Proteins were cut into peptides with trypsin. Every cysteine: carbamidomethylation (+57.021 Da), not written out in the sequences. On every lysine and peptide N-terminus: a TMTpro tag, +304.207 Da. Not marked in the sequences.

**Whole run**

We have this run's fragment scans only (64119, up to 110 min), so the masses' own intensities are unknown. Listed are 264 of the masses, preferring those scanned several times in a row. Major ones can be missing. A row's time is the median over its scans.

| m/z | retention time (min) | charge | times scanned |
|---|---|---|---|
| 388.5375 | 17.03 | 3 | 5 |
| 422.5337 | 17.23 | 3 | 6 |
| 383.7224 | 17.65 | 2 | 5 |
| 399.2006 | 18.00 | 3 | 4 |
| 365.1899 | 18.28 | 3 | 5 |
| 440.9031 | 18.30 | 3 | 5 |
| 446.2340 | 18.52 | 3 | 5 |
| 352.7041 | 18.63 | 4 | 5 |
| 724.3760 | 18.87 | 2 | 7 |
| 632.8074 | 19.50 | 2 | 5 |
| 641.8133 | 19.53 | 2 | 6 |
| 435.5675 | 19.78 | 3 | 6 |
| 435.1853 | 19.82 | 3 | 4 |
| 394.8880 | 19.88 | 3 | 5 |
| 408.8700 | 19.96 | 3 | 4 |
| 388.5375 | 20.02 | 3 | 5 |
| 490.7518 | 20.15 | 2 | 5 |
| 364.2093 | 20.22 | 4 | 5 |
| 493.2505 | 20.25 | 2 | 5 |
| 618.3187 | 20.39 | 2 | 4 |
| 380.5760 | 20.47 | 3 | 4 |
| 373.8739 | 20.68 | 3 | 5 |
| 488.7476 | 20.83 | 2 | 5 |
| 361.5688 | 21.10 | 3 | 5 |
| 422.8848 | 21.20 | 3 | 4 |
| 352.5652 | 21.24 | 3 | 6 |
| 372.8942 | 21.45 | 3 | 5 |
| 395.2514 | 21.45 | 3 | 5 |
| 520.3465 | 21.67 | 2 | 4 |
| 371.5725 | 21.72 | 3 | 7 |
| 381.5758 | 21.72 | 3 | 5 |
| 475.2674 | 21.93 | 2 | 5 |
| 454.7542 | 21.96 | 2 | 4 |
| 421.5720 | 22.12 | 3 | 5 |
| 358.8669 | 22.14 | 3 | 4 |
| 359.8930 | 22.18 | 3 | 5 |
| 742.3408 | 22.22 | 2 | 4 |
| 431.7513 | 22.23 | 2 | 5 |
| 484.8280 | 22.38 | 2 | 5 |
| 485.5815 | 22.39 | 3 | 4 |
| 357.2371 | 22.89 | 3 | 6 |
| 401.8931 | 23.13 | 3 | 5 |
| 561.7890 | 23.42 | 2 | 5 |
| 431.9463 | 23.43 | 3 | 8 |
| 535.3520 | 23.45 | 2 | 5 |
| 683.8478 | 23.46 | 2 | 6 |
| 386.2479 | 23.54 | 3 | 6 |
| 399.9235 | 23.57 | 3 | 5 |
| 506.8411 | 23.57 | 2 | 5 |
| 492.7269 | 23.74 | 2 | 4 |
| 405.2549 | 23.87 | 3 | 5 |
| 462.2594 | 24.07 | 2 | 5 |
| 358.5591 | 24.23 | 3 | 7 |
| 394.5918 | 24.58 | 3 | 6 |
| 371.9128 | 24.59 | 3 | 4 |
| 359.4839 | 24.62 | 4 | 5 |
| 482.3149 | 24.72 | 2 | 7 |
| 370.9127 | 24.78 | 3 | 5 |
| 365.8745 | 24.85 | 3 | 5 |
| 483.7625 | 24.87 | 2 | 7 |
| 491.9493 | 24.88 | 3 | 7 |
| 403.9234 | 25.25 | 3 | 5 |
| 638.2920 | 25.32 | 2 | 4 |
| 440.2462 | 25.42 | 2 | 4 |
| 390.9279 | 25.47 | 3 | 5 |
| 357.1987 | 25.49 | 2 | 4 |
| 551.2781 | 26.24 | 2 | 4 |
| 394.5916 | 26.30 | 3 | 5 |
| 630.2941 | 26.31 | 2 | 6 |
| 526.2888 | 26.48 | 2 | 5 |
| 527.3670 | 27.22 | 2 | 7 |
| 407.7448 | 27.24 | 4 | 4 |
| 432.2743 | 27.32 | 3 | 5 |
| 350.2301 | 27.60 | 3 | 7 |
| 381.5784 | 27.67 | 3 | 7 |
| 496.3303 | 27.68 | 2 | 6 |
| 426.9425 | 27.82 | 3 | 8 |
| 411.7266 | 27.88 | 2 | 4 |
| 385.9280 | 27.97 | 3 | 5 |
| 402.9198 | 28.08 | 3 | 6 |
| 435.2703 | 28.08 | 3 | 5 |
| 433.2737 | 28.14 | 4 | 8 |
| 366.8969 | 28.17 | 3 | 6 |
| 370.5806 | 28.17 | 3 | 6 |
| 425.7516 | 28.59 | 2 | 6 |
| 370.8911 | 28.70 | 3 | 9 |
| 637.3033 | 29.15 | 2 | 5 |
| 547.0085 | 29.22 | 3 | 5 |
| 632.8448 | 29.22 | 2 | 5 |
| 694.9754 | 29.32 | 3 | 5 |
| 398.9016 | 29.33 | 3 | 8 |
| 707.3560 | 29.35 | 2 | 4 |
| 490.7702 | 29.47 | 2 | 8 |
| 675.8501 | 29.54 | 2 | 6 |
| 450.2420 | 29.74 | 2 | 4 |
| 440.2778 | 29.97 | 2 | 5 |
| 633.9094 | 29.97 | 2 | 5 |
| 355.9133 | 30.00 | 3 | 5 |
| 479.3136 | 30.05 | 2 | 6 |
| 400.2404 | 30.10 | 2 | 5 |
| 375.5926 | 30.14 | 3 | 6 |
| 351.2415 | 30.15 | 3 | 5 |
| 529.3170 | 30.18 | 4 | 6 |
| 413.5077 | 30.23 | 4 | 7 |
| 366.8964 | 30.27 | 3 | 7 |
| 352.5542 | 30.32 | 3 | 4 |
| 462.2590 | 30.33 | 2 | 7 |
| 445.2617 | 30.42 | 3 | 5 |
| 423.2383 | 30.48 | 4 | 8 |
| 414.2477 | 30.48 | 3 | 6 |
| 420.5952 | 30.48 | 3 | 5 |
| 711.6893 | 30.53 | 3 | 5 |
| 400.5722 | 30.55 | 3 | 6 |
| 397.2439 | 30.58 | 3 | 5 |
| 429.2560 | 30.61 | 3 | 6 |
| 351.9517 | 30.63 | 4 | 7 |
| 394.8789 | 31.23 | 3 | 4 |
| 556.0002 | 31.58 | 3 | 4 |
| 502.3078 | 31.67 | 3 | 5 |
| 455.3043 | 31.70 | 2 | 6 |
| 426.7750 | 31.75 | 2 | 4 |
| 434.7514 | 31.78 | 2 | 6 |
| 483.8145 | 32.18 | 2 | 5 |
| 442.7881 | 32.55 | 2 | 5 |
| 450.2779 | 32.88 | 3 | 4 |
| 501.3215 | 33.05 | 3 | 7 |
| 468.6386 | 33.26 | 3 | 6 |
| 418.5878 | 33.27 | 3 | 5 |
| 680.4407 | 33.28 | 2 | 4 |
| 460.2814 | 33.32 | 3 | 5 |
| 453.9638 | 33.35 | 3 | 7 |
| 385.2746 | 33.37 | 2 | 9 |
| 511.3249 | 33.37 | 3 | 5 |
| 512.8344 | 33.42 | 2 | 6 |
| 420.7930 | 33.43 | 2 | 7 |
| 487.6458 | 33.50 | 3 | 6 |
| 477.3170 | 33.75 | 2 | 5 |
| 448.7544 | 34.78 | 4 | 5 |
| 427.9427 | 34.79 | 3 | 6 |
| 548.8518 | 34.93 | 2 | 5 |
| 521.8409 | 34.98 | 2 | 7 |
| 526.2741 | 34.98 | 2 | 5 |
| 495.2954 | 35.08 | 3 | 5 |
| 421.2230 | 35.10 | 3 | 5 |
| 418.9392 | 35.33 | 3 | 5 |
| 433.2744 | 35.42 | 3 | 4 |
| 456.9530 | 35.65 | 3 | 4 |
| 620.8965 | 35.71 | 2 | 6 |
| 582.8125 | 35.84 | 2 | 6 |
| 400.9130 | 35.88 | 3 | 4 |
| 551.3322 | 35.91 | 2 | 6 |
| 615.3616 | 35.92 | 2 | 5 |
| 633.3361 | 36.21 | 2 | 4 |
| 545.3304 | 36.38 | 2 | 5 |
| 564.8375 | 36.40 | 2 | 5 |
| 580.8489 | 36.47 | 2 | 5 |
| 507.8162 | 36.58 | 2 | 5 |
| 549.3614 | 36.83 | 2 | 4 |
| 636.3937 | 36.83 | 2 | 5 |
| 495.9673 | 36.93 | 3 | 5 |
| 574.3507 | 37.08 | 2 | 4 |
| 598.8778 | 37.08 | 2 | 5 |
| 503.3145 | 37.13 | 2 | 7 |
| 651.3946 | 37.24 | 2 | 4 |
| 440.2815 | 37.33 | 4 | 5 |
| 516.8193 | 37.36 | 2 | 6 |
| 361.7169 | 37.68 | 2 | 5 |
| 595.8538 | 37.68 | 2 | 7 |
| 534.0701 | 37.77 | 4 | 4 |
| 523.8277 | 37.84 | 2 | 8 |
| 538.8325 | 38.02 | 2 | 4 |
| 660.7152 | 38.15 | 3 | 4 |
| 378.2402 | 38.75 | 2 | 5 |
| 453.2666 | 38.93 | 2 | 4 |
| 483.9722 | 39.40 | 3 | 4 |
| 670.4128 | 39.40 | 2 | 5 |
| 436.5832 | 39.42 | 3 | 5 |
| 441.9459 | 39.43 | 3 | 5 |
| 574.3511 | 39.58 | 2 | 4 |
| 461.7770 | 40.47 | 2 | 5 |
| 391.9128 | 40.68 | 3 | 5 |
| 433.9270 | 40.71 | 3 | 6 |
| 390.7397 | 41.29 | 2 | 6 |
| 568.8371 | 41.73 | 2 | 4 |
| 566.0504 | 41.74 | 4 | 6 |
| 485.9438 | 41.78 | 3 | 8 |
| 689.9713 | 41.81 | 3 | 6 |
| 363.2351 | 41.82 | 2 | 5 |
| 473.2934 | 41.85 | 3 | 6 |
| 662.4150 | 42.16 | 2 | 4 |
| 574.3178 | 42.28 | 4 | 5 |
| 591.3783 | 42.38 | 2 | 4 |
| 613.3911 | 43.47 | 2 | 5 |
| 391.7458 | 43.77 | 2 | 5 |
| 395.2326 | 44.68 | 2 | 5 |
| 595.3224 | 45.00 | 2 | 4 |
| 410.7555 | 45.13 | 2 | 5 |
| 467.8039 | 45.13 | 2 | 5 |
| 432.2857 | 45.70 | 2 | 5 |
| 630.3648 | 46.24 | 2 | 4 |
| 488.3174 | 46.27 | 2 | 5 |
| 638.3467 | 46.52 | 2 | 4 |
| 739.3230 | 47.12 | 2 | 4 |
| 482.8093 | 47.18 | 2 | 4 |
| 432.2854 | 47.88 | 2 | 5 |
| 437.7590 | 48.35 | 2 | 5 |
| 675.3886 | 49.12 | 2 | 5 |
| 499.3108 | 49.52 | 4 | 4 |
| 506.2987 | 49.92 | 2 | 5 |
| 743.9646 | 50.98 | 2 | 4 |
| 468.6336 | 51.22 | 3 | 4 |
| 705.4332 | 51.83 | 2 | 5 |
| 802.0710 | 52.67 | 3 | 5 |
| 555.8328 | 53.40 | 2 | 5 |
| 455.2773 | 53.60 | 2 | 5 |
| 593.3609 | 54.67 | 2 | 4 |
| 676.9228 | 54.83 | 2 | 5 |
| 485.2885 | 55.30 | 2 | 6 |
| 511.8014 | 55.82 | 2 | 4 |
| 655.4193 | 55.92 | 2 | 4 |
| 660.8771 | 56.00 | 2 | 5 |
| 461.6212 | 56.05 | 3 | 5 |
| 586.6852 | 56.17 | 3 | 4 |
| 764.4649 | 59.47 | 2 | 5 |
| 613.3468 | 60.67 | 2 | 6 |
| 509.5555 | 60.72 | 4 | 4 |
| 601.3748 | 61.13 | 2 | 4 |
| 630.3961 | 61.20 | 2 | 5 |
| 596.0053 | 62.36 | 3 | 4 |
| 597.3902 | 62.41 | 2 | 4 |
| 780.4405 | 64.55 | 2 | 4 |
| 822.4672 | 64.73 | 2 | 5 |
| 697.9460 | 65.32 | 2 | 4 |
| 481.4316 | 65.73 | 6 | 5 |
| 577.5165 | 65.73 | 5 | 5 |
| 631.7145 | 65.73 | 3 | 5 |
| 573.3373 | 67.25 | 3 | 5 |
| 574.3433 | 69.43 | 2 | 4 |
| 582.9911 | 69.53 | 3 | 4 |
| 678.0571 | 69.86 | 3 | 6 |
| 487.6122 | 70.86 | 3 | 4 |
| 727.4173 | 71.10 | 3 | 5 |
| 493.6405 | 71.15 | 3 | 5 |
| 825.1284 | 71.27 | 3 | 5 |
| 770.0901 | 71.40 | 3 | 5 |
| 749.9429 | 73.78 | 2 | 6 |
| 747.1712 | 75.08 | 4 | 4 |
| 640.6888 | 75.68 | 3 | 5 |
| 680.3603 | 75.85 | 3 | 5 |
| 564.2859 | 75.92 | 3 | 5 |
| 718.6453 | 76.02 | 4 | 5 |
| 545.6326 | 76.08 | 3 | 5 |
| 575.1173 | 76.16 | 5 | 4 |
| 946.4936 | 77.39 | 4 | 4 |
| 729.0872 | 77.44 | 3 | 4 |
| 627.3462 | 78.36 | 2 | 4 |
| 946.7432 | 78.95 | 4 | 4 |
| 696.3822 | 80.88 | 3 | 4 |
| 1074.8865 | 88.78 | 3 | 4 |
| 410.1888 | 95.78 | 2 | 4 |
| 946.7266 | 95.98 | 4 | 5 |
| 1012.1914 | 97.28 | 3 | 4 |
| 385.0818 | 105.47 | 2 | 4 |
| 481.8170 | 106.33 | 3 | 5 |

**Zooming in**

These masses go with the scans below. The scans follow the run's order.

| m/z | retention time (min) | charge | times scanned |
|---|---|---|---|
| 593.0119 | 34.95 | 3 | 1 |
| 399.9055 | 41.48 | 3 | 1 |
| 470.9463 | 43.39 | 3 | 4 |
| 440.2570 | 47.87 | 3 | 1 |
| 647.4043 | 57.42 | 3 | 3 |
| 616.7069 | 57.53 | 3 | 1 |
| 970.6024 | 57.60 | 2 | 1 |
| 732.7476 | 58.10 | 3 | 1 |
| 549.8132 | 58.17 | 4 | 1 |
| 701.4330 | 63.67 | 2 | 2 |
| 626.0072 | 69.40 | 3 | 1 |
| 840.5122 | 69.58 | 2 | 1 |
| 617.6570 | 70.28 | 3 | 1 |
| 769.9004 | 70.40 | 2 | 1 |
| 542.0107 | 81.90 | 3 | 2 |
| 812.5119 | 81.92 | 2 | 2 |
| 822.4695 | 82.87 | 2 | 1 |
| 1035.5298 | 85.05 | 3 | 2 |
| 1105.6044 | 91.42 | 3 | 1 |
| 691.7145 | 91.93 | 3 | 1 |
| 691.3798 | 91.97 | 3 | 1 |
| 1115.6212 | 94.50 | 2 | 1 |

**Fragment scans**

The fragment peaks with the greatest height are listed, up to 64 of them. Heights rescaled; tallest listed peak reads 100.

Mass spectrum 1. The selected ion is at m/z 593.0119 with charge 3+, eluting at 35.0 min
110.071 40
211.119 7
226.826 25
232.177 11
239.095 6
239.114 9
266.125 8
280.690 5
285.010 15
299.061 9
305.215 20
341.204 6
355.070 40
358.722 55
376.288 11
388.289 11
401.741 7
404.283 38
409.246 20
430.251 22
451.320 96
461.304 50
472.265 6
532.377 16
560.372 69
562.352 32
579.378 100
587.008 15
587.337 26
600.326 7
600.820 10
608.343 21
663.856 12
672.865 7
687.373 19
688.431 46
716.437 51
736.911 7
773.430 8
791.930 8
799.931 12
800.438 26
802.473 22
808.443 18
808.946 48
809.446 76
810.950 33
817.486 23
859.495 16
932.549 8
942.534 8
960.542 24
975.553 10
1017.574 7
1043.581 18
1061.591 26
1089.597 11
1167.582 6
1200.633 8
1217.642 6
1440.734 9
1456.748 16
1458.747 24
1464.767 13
Explained peaks: 110.071 (imm H), 211.119 (internal-TH-CO), 239.114 (internal-TH), 266.125 (internal-HQ), 305.215 (intact tag), 358.722 (y(3)++), 376.288 (a(1)+), 404.283 (b(1)+), 409.246 (y(4)++), 451.320 (y(1)+), 461.304 (b(2)+), 532.377 (a(3)+), 560.372 (b(3)+), 562.352 (y(2)-NH3+), 579.378 (y(2)+), 587.008 (precursor-H2O+++), 587.337 (precursor-NH3+++), 600.326 (y(8)-H2O++), 600.820 (y(8)-NH3++), 663.856 (b(10)++), 687.373 (y(10)++), 688.431 (b(4)+), 716.437 (y(3)+), 802.473 (b(5)+), 817.486 (y(4)+), 859.495 (b(6)+), 932.549 (a(7)+), 942.534 (b(7)-H2O+), 960.542 (b(7)+), 975.553 (y(6)+), 1043.581 (b(8)-H2O+), 1061.591 (b(8)+), 1089.597 (y(7)+), 1200.633 (y(8)-NH3+)
Match: VGVQNGTTHQK
Probability correct: 0.99

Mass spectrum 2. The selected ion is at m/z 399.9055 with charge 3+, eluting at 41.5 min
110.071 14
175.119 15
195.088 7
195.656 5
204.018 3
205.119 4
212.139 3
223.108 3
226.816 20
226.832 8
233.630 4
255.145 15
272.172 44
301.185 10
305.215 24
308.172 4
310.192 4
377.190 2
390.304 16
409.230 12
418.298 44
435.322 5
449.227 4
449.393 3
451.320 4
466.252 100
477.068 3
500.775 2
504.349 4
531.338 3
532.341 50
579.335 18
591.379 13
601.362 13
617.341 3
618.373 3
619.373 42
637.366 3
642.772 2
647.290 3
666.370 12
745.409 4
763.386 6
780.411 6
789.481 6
Explained peaks: 110.071 (imm H), 175.119 (y(1)+), 195.088 (internal-GH), 205.119 (y(3)++), 233.630 (y(4)++), 255.145 (y(2)-NH3+), 272.172 (y(2)+), 305.215 (intact tag), 308.172 (internal-LGH), 390.304 (a(1)+), 409.230 (y(3)+), 418.298 (b(1)+), 449.227 (y(4)-NH3+), 466.252 (y(4)+), 504.349 (a(2)+), 532.341 (b(2)+), 579.335 (y(5)+), 591.379 (a(3)+), 601.362 (b(3)-H2O+), 619.373 (b(3)+), 666.370 (y(6)+), 763.386 (y(7)-NH3+), 780.411 (y(7)+), 789.481 (b(5)+)
Match: LNSLGHPR
Probability correct: 0.99

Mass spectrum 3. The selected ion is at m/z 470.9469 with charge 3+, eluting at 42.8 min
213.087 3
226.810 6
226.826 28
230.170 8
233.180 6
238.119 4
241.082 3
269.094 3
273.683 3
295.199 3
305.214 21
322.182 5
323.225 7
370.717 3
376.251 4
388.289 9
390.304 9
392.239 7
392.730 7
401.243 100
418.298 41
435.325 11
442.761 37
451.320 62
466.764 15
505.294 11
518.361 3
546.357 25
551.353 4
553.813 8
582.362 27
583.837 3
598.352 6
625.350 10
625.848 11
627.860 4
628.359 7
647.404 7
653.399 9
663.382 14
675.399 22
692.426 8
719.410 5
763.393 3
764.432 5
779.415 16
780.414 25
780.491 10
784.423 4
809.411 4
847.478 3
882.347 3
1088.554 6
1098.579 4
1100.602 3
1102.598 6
Explained peaks: 305.214 (intact tag), 390.304 (a(1)+), 418.298 (b(1)+), 451.320 (y(1)+), 518.361 (a(2)+), 546.357 (b(2)+), 582.362 (y(2)+), 647.404 (a(3)+), 675.399 (b(3)+), 719.410 (y(4)-NH3+)
Match: LQEPGMK
Probability correct: 0.95

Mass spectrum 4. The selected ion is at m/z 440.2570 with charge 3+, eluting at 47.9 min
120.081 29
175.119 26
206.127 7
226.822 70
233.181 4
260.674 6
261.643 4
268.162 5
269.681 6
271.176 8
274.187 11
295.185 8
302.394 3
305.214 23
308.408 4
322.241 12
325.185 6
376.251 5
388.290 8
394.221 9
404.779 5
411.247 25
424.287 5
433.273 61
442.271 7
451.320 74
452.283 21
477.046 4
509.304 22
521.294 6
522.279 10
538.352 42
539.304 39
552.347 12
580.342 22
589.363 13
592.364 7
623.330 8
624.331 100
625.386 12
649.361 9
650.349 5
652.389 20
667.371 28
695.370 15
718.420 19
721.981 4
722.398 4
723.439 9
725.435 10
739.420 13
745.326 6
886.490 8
Explained peaks: 120.081 (imm F), 175.119 (y(1)+), 206.127 (y(3)++), 261.643 (y(4)-NH3++), 274.187 (y(2)+), 305.214 (intact tag), 394.221 (y(3)-NH3+), 411.247 (y(3)+), 433.273 (b(1)+), 521.294 (y(4)-H2O+), 522.279 (y(4)-NH3+), 539.304 (y(4)+), 552.347 (a(2)+), 580.342 (b(2)+), 649.361 (b(3)-H2O+), 650.349 (b(3)-NH3+), 652.389 (y(5)+), 667.371 (b(3)+), 722.398 (y(6)-NH3+), 739.420 (y(6)+), 886.490 (y(7)+)
Match: QFSLQHVR
Probability correct: 0.99

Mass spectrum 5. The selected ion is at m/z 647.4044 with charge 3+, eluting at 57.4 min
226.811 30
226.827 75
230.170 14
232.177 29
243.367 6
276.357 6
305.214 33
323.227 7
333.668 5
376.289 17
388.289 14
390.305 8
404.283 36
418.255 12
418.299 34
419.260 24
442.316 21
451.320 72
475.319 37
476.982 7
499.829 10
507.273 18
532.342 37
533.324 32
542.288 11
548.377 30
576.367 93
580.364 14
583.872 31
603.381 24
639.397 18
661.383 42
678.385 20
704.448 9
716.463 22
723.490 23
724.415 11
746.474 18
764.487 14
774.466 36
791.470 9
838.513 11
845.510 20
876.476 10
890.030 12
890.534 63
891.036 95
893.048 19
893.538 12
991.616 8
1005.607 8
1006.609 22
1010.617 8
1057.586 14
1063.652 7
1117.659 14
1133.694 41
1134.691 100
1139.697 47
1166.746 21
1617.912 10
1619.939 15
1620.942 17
Explained peaks: 305.214 (intact tag), 390.305 (a(1)+), 418.299 (b(1)+), 442.316 (y(2)++), 451.320 (y(1)+), 499.829 (y(3)++), 533.324 (b(2)+), 583.872 (y(5)++), 661.383 (b(3)+), 704.448 (y(7)++), 746.474 (a(4)+), 774.466 (b(4)+), 1057.586 (b(7)+), 1166.746 (y(5)+)
Match: LDQLPADKK
Probability correct: 0.99

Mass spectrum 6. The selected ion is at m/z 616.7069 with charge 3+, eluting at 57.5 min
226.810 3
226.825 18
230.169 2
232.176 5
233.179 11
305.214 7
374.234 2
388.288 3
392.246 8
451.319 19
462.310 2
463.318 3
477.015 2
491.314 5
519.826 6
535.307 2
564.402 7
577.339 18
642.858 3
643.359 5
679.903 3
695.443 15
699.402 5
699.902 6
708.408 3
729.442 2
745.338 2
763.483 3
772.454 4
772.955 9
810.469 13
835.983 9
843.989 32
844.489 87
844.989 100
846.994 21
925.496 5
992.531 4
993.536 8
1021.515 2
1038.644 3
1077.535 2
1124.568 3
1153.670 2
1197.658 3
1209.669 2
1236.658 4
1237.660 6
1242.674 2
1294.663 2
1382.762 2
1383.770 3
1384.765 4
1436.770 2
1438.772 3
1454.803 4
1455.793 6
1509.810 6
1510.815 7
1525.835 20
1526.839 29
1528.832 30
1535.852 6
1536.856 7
Explained peaks: 305.214 (intact tag), 392.246 (b(1)+), 451.319 (y(1)+), 462.310 (b(3)++), 463.318 (a(2)+), 491.314 (b(2)+), 519.826 (b(4)++), 564.402 (y(2)+), 577.339 (b(5)++), 642.858 (b(6)++), 695.443 (y(3)+), 699.402 (b(7)++), 699.902 (b(7)++ iso1), 810.469 (y(4)+), 925.496 (y(5)+), 1038.644 (b(4)+), 1153.670 (b(5)+)
Match: SVKDDMLK
Probability correct: 0.99

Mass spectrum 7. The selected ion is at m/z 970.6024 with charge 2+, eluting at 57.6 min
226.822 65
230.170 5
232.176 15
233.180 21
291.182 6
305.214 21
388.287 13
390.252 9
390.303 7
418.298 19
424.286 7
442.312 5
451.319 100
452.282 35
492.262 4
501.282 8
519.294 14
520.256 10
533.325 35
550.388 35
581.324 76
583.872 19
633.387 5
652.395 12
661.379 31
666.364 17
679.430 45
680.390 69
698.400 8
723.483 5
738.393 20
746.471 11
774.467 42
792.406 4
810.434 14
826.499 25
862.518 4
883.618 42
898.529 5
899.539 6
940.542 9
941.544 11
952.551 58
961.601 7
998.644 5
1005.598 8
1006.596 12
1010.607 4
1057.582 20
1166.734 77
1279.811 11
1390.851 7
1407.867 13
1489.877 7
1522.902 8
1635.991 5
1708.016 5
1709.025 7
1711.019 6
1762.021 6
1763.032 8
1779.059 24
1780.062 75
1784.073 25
Same neutral mass as scan 5, in a different charge state and at about the same time. The peaks in common include that scan's b(1)+, b(2)+, b(3)+, b(4)+, b(7)+, y(1)+, y(5)+ and y(5)++.
Explained peaks: 305.214 (intact tag), 390.303 (a(1)+), 418.298 (b(1)+), 451.319 (y(1)+), 533.325 (b(2)+), 583.872 (y(5)++), 633.387 (a(3)+), 661.379 (b(3)+), 746.471 (a(4)+), 774.467 (b(4)+), 883.618 (y(2)+), 961.601 (precursor-H2O++), 998.644 (y(3)+), 1057.582 (b(7)+), 1166.734 (y(5)+), 1279.811 (y(6)+), 1390.851 (y(7)-NH3+), 1407.867 (y(7)+), 1489.877 (b(8)+), 1522.902 (y(8)+)
Match: LDQLPADKK
Probability correct: 0.99

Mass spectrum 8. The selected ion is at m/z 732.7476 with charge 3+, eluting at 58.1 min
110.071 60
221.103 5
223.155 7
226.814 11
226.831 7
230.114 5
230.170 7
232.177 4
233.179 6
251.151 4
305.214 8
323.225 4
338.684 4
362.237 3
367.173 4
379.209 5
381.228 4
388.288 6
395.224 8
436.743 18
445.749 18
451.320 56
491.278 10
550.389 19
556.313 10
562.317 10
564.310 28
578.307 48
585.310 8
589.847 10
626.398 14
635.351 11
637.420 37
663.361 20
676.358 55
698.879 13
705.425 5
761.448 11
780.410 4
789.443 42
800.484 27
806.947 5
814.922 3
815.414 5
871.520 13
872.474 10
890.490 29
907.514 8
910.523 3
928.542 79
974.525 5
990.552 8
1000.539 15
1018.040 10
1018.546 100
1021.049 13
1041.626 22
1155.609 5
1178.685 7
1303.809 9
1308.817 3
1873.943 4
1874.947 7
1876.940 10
Explained peaks: 110.071 (imm H), 223.155 (internal-HI-CO), 230.114 (internal-TQ), 251.151 (internal-HI), 305.214 (intact tag), 362.237 (b(1)+), 367.173 (internal-TQH), 379.209 (internal-QHI), 451.320 (y(1)+), 491.278 (b(2)+), 550.389 (y(2)+), 562.317 (b(3)+), 578.307 (b(9)++), 589.847 (y(8)++), 637.420 (y(3)+), 663.361 (b(11)++), 676.358 (b(5)+), 698.879 (b(12)++), 761.448 (a(6)+), 780.410 (b(13)++), 789.443 (b(6)+), 800.484 (y(4)+), 814.922 (b(14)-H2O++), 815.414 (b(14)-NH3++), 871.520 (y(5)+), 872.474 (b(7)-H2O+), 890.490 (b(7)+), 928.542 (y(6)+), 990.552 (a(8)+), 1000.539 (b(8)-H2O+), 1018.546 (b(8)+), 1041.626 (y(7)+), 1155.609 (b(9)+), 1178.685 (y(8)+)
Match: GEAGGITQHIGAYSVK
Probability correct: 0.99

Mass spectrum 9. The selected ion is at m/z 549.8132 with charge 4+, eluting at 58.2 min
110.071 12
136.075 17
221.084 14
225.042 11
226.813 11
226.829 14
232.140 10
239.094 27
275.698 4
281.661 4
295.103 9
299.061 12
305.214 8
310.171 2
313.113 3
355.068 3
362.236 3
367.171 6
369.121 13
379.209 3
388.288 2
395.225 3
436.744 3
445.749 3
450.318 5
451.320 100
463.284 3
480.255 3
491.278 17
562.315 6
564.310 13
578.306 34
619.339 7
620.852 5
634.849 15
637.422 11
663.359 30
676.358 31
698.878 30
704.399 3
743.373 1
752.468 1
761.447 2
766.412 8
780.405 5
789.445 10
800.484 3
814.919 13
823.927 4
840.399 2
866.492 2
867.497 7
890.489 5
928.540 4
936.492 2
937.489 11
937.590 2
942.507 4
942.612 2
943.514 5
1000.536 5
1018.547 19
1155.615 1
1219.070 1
The same neutral mass as scan 8, at another charge and at about the same time. Recurring here: scan 8's b(9)++, b(11)++, b(12)++, b(13)++, y(1)+, y(3)+, y(4)+ and y(6)+.
Explained peaks: 110.071 (imm H), 136.075 (imm Y), 275.698 (y(2)++), 305.214 (intact tag), 362.236 (b(1)+), 367.171 (internal-TQH), 379.209 (internal-QHI), 451.320 (y(1)+), 463.284 (a(2)+), 480.255 (internal-ITQH), 491.278 (b(2)+), 562.315 (b(3)+), 578.306 (b(9)++), 619.339 (b(4)+), 634.849 (b(10)++), 637.422 (y(3)+), 663.359 (b(11)++), 676.358 (b(5)+), 698.878 (b(12)++), 704.399 (y(10)++), 761.447 (a(6)+), 780.405 (b(13)++), 789.445 (b(6)+), 800.484 (y(4)+), 814.919 (b(14)-H2O++), 823.927 (b(14)++), 890.489 (b(7)+), 928.540 (y(6)+), 1000.536 (b(8)-H2O+), 1018.547 (b(8)+), 1155.615 (b(9)+)
Match: GEAGGITQHIGAYSVK
Probability correct: 0.99

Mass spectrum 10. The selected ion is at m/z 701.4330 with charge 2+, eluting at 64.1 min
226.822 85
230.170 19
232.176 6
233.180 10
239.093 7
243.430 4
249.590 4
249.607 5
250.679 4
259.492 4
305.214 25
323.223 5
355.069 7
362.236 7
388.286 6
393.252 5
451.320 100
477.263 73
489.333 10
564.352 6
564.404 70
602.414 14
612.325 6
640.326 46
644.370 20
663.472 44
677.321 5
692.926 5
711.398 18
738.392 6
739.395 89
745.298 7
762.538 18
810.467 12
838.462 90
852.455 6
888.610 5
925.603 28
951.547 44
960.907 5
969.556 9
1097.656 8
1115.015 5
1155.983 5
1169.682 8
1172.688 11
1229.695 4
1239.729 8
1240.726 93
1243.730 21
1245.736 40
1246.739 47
Explained peaks: 305.214 (intact tag), 362.236 (b(1)+), 451.320 (y(1)+), 477.263 (b(2)+), 564.404 (y(2)+), 612.325 (a(3)+), 640.326 (b(3)+), 663.472 (y(3)+), 692.926 (precursor-NH3++), 711.398 (a(4)+), 739.395 (b(4)+), 762.538 (y(4)+), 810.467 (a(5)+), 838.462 (b(5)+), 925.603 (y(5)+), 951.547 (b(6)+)
Match: GDYVVLK
Probability correct: 0.99

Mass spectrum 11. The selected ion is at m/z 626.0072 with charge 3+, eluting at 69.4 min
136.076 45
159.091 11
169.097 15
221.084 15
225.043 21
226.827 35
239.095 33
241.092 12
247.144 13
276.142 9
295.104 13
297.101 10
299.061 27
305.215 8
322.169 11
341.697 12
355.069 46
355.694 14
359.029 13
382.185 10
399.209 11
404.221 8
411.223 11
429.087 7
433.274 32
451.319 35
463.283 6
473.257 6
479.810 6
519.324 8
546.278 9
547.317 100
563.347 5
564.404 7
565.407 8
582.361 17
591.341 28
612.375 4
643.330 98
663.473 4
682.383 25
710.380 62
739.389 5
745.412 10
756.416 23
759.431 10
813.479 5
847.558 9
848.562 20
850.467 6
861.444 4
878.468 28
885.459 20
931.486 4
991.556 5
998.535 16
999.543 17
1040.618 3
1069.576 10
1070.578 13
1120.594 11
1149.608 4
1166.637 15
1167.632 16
Explained peaks: 136.076 (imm Y), 169.097 (internal-PA), 305.215 (intact tag), 322.169 (y(5)++), 382.185 (y(3)-NH3+), 399.209 (y(3)+), 411.223 (internal-PALE), 433.274 (b(1)+), 519.324 (a(2)+), 546.278 (y(4)+), 547.317 (b(2)+), 643.330 (y(5)+), 682.383 (a(3)+), 710.380 (b(3)+), 739.389 (y(6)-NH3+), 756.416 (y(6)+), 861.444 (b(5)-NH3+), 878.468 (b(5)+), 885.459 (y(7)+), 991.556 (b(6)+), 998.535 (y(8)+), 999.543 (y(8)+ iso1), 1069.576 (y(9)+), 1070.578 (y(9)+ iso1), 1120.594 (b(7)+), 1149.608 (y(10)-NH3+), 1166.637 (y(10)+), 1167.632 (y(10)+ iso1)
Match: QNYPALEIPFHSR
Probability correct: 0.99

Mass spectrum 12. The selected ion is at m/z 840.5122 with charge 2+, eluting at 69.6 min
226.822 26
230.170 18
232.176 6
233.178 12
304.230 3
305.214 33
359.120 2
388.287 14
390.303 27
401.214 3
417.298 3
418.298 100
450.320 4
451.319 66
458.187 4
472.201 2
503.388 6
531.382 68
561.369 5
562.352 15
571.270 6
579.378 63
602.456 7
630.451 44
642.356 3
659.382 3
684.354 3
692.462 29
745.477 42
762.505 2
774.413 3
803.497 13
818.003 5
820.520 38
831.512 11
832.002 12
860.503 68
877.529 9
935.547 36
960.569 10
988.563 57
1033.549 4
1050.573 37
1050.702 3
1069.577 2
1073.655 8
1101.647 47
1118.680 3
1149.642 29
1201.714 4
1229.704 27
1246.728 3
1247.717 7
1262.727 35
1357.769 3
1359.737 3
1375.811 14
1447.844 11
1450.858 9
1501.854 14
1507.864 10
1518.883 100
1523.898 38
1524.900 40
Explained peaks: 305.214 (intact tag), 359.120 (internal-DDQ), 390.303 (a(1)+), 418.298 (b(1)+), 451.319 (y(1)+), 458.187 (internal-VDDQ), 472.201 (internal-DDQI), 503.388 (a(2)+), 531.382 (b(2)+), 561.369 (y(2)-H2O+), 562.352 (y(2)-NH3+), 579.378 (y(2)+), 602.456 (a(3)+), 630.451 (b(3)+), 692.462 (y(3)+), 745.477 (b(4)+), 803.497 (y(4)-NH3+), 820.520 (y(4)+), 831.512 (precursor-H2O++), 832.002 (precursor-NH3++), 860.503 (b(5)+), 935.547 (y(5)+), 960.569 (a(6)+), 988.563 (b(6)+), 1033.549 (y(6)-NH3+), 1050.573 (y(6)+), 1073.655 (a(7)+), 1101.647 (b(7)+), 1149.642 (y(7)+), 1201.714 (a(8)+), 1229.704 (b(8)+), 1262.727 (y(8)+)
Match: LLVDDQIQK
Probability correct: 0.99

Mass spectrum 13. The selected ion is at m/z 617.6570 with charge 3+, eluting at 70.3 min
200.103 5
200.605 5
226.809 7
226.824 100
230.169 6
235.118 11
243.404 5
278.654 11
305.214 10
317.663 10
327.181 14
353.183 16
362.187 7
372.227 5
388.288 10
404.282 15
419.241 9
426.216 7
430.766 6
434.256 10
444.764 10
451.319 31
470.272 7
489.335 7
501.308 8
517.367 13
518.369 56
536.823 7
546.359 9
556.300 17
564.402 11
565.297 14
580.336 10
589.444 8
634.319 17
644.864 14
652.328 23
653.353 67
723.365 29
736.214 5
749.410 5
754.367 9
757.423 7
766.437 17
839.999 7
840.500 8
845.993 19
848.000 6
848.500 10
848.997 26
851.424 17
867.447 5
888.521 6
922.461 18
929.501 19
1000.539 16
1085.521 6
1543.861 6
Explained peaks: 278.654 (y(4)++), 305.214 (intact tag), 327.181 (y(5)++), 419.241 (y(3)+), 434.256 (b(1)+), 556.300 (y(4)+), 565.297 (b(2)+), 634.319 (b(3)-H2O+), 652.328 (b(3)+), 653.353 (y(5)+), 723.365 (b(4)+), 749.410 (y(6)-NH3+), 766.437 (y(6)+), 851.424 (b(5)+), 922.461 (b(6)+), 929.501 (y(7)+), 1000.539 (y(8)+), 1085.521 (b(7)+)
Match: EMSAQAYLPHMLR
Probability correct: 0.99

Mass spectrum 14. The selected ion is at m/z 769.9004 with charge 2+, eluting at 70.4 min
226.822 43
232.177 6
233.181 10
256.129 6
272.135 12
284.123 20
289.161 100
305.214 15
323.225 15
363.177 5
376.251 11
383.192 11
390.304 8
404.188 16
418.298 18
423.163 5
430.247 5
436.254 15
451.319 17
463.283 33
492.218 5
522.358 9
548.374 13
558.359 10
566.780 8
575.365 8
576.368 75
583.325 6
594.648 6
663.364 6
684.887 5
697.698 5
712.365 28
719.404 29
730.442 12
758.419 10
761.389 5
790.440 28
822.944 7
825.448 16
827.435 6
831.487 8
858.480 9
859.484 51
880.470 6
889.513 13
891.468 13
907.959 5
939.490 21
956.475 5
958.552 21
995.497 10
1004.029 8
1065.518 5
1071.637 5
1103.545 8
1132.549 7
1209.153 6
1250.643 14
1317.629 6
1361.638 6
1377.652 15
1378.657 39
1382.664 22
Explained peaks: 272.135 (y(2)-NH3+), 289.161 (y(2)+), 305.214 (intact tag), 404.188 (y(3)+), 436.254 (b(1)+), 583.325 (b(2)+), 712.365 (b(3)+), 761.389 (precursor-NH3++), 825.448 (b(4)+), 827.435 (y(7)+), 939.490 (b(5)+), 956.475 (y(8)+), 1103.545 (y(9)+), 1250.643 (b(8)+)
Match: MFEINPVN[+0.9840]NR
Probability correct: 0.99

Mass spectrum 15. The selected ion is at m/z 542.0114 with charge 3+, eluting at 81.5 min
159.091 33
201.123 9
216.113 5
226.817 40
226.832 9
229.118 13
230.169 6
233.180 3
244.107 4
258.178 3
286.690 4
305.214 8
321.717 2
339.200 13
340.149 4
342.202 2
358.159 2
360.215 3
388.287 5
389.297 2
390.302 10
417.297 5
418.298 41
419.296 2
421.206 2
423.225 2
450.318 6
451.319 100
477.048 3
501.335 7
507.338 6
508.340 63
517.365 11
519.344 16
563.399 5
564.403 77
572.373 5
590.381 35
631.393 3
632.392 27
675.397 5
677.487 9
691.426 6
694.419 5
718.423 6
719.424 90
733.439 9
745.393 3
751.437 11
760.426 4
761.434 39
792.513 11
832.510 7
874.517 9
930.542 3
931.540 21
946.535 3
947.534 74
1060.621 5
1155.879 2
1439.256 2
Explained peaks: 201.123 (internal-ID-CO), 229.118 (internal-ID), 305.214 (intact tag), 340.149 (internal-EID-H2O), 342.202 (internal-IDI), 358.159 (internal-EID), 390.302 (a(1)+), 418.298 (b(1)+), 451.319 (y(1)+), 501.335 (b(2)-H2O+), 519.344 (b(2)+), 564.403 (y(2)+), 572.373 (b(3)-H2O+), 590.381 (b(3)+), 677.487 (y(3)+), 691.426 (a(4)+), 719.424 (b(4)+), 792.513 (y(4)+), 832.510 (b(5)+), 947.534 (b(6)+), 1060.621 (b(7)+)
Match: ITAEIDIIK
Probability correct: 0.99

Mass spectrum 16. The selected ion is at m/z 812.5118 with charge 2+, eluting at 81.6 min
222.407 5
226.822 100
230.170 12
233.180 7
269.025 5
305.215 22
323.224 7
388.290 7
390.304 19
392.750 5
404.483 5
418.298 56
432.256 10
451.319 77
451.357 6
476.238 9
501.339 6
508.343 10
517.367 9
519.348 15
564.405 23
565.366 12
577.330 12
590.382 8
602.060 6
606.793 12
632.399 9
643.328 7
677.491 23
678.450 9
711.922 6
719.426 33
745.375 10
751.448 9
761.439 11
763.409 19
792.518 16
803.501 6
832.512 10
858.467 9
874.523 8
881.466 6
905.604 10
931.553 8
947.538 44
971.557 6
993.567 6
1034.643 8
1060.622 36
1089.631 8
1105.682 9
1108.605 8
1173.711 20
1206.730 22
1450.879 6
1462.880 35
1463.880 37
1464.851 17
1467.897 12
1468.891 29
The same neutral mass as scan 15, at another charge and at about the same time. Shared peaks include that scan's b(4)+, b(5)+, b(6)+, b(7)+, y(1)+, y(2)+, y(3)+ and y(4)+.
Explained peaks: 305.215 (intact tag), 390.304 (a(1)+), 418.298 (b(1)+), 451.319 (y(1)+), 501.339 (b(2)-H2O+), 519.348 (b(2)+), 564.405 (y(2)+), 590.382 (b(3)+), 677.491 (y(3)+), 719.426 (b(4)+), 792.518 (y(4)+), 803.501 (precursor-H2O++), 832.512 (b(5)+), 905.604 (y(5)+), 947.538 (b(6)+), 1034.643 (y(6)+), 1060.622 (b(7)+), 1105.682 (y(7)+), 1173.711 (b(8)+), 1206.730 (y(8)+)
Match: ITAEIDIIK
Probability correct: 0.99

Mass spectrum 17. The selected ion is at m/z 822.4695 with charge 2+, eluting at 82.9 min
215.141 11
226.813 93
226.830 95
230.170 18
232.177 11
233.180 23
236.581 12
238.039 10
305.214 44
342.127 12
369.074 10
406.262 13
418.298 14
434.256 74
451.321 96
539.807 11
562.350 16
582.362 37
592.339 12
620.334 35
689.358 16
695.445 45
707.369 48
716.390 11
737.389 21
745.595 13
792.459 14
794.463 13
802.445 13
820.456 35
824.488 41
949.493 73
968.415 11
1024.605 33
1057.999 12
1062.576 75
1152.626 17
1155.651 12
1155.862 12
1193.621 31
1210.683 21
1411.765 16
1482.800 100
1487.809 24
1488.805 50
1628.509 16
Explained peaks: 305.214 (intact tag), 406.262 (a(1)+), 434.256 (b(1)+), 451.321 (y(1)+), 582.362 (y(2)+), 592.339 (a(2)+), 620.334 (b(2)+), 689.358 (b(3)-H2O+), 695.445 (y(3)+), 707.369 (b(3)+), 792.459 (a(4)+), 802.445 (b(4)-H2O+), 820.456 (b(4)+), 824.488 (y(4)+), 949.493 (b(5)+), 1024.605 (y(6)+), 1062.576 (b(6)+), 1193.621 (b(7)+), 1210.683 (y(7)+)
Match: EWSIELMK
Probability correct: 0.99

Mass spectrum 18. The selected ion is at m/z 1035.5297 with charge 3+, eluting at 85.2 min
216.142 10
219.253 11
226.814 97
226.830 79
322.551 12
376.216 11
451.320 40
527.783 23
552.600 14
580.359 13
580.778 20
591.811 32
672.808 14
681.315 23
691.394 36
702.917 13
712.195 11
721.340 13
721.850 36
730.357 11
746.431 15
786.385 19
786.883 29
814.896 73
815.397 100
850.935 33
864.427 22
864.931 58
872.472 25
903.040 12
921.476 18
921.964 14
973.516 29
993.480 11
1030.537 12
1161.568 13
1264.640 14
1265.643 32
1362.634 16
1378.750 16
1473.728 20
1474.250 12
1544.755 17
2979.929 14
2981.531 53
Explained peaks: no ion series assigned
Match: unidentified

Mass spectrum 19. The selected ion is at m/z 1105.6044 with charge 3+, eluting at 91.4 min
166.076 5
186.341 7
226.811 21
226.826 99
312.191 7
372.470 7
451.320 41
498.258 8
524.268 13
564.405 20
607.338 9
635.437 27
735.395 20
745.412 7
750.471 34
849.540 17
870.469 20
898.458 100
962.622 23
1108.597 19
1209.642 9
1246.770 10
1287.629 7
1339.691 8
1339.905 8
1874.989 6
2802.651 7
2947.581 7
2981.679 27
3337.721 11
Explained peaks: 312.191 (internal-PIT), 451.320 (y(1)+), 564.405 (y(2)+), 607.338 (b(3)+), 635.437 (y(3)+), 735.395 (b(5)+), 750.471 (y(4)+), 849.540 (y(5)+), 870.469 (a(6)+), 898.458 (b(6)+), 962.622 (y(6)+), 1108.597 (b(8)+), 1209.642 (b(9)+), 1246.770 (y(9)+)
Match: STNAGYPITETLSGSGDLGQVLVDAIK
Probability correct: 0.90

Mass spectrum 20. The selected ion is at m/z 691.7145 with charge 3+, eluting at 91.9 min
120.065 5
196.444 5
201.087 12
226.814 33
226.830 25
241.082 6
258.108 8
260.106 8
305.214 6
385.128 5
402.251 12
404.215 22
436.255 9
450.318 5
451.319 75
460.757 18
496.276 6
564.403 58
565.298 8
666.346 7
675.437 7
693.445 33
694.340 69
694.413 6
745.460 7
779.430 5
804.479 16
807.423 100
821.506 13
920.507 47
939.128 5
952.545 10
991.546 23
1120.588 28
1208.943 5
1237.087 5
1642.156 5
Explained peaks: 201.087 (internal-AE), 258.108 (internal-QE), 260.106 (internal-MQ), 305.214 (intact tag), 402.251 (y(4)-H2O++), 436.255 (b(1)+), 451.319 (y(1)+), 564.403 (y(2)+), 565.298 (b(2)+), 666.346 (a(3)+), 675.437 (y(3)-H2O+), 693.445 (y(3)+), 694.340 (b(3)+), 779.430 (a(4)+), 804.479 (y(4)-NH3+), 807.423 (b(4)+), 821.506 (y(4)+), 920.507 (b(5)+), 952.545 (y(5)+), 991.546 (b(6)+), 1120.588 (b(7)+)
Match: MEELLAEMQELK via the M+1 peak
Probability correct: 0.99

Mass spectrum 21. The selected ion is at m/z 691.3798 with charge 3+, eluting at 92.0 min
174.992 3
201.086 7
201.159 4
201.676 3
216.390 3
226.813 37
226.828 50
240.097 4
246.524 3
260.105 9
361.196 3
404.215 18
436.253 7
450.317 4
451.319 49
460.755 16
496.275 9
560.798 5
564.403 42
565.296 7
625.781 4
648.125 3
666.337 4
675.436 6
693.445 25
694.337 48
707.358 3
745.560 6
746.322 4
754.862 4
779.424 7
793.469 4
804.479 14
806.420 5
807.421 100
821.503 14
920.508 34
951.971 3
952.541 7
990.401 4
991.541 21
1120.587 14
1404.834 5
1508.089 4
Explained peaks: 201.086 (internal-AE), 260.105 (internal-MQ), 436.253 (b(1)+), 451.319 (y(1)+), 564.403 (y(2)+), 565.296 (b(2)+), 666.337 (a(3)+), 675.436 (y(3)-H2O+), 693.445 (y(3)+), 694.337 (b(3)+), 779.424 (a(4)+), 804.479 (y(4)-NH3+), 807.421 (b(4)+), 821.503 (y(4)+), 920.508 (b(5)+), 952.541 (y(5)+), 991.541 (b(6)+), 1120.587 (b(7)+)
Match: MEELLAEMQELK
Probability correct: 0.99

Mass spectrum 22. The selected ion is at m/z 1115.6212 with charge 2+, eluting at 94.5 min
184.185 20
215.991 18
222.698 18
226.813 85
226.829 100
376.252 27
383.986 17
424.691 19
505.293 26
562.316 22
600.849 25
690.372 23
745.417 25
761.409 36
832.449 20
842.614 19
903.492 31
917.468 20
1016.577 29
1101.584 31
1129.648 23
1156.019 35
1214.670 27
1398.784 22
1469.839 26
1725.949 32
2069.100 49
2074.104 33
Explained peaks: 376.252 (b(1)+), 505.293 (b(2)+), 562.316 (b(3)+), 690.372 (b(4)+), 761.409 (b(5)+), 832.449 (b(6)+), 903.492 (b(7)+), 917.468 (y(9)+), 1016.577 (b(8)+), 1101.584 (y(11)+), 1129.648 (b(9)+), 1214.670 (y(12)+), 1398.784 (y(14)+), 1469.839 (y(15)+), 1725.949 (y(18)+)
Match: AEGQAAAILAIAEASAEALR
Probability correct: 0.99

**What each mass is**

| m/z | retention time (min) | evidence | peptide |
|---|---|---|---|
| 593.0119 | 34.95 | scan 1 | VGVQNGTTHQK |
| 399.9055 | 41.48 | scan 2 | LNSLGHPR |
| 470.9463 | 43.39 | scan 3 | LQEPGMK |
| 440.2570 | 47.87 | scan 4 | QFSLQHVR |
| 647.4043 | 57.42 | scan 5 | LDQLPADKK |
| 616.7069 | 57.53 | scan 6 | SVKDDMLK |
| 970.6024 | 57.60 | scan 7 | LDQLPADKK |
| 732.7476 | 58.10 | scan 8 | GEAGGITQHIGAYSVK |
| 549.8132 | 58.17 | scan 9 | GEAGGITQHIGAYSVK |
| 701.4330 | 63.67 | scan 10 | GDYVVLK |
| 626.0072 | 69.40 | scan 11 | QNYPALEIPFHSR |
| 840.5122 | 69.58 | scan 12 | LLVDDQIQK |
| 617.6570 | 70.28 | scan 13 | EMSAQAYLPHMLR |
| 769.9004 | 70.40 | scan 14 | MFEINPVN[+0.9840]NR |
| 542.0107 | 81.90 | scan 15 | ITAEIDIIK |
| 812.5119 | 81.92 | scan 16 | ITAEIDIIK |
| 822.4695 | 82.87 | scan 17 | EWSIELMK |
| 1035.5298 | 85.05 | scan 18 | unknown |
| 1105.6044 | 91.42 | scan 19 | STNAGYPITETLSGSGDLGQVLVDAIK |
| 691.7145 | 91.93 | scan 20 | MEELLAEMQELK via the M+1 peak |
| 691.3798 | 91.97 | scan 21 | MEELLAEMQELK |
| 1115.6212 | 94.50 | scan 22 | AEGQAAAILAIAEASAEALR |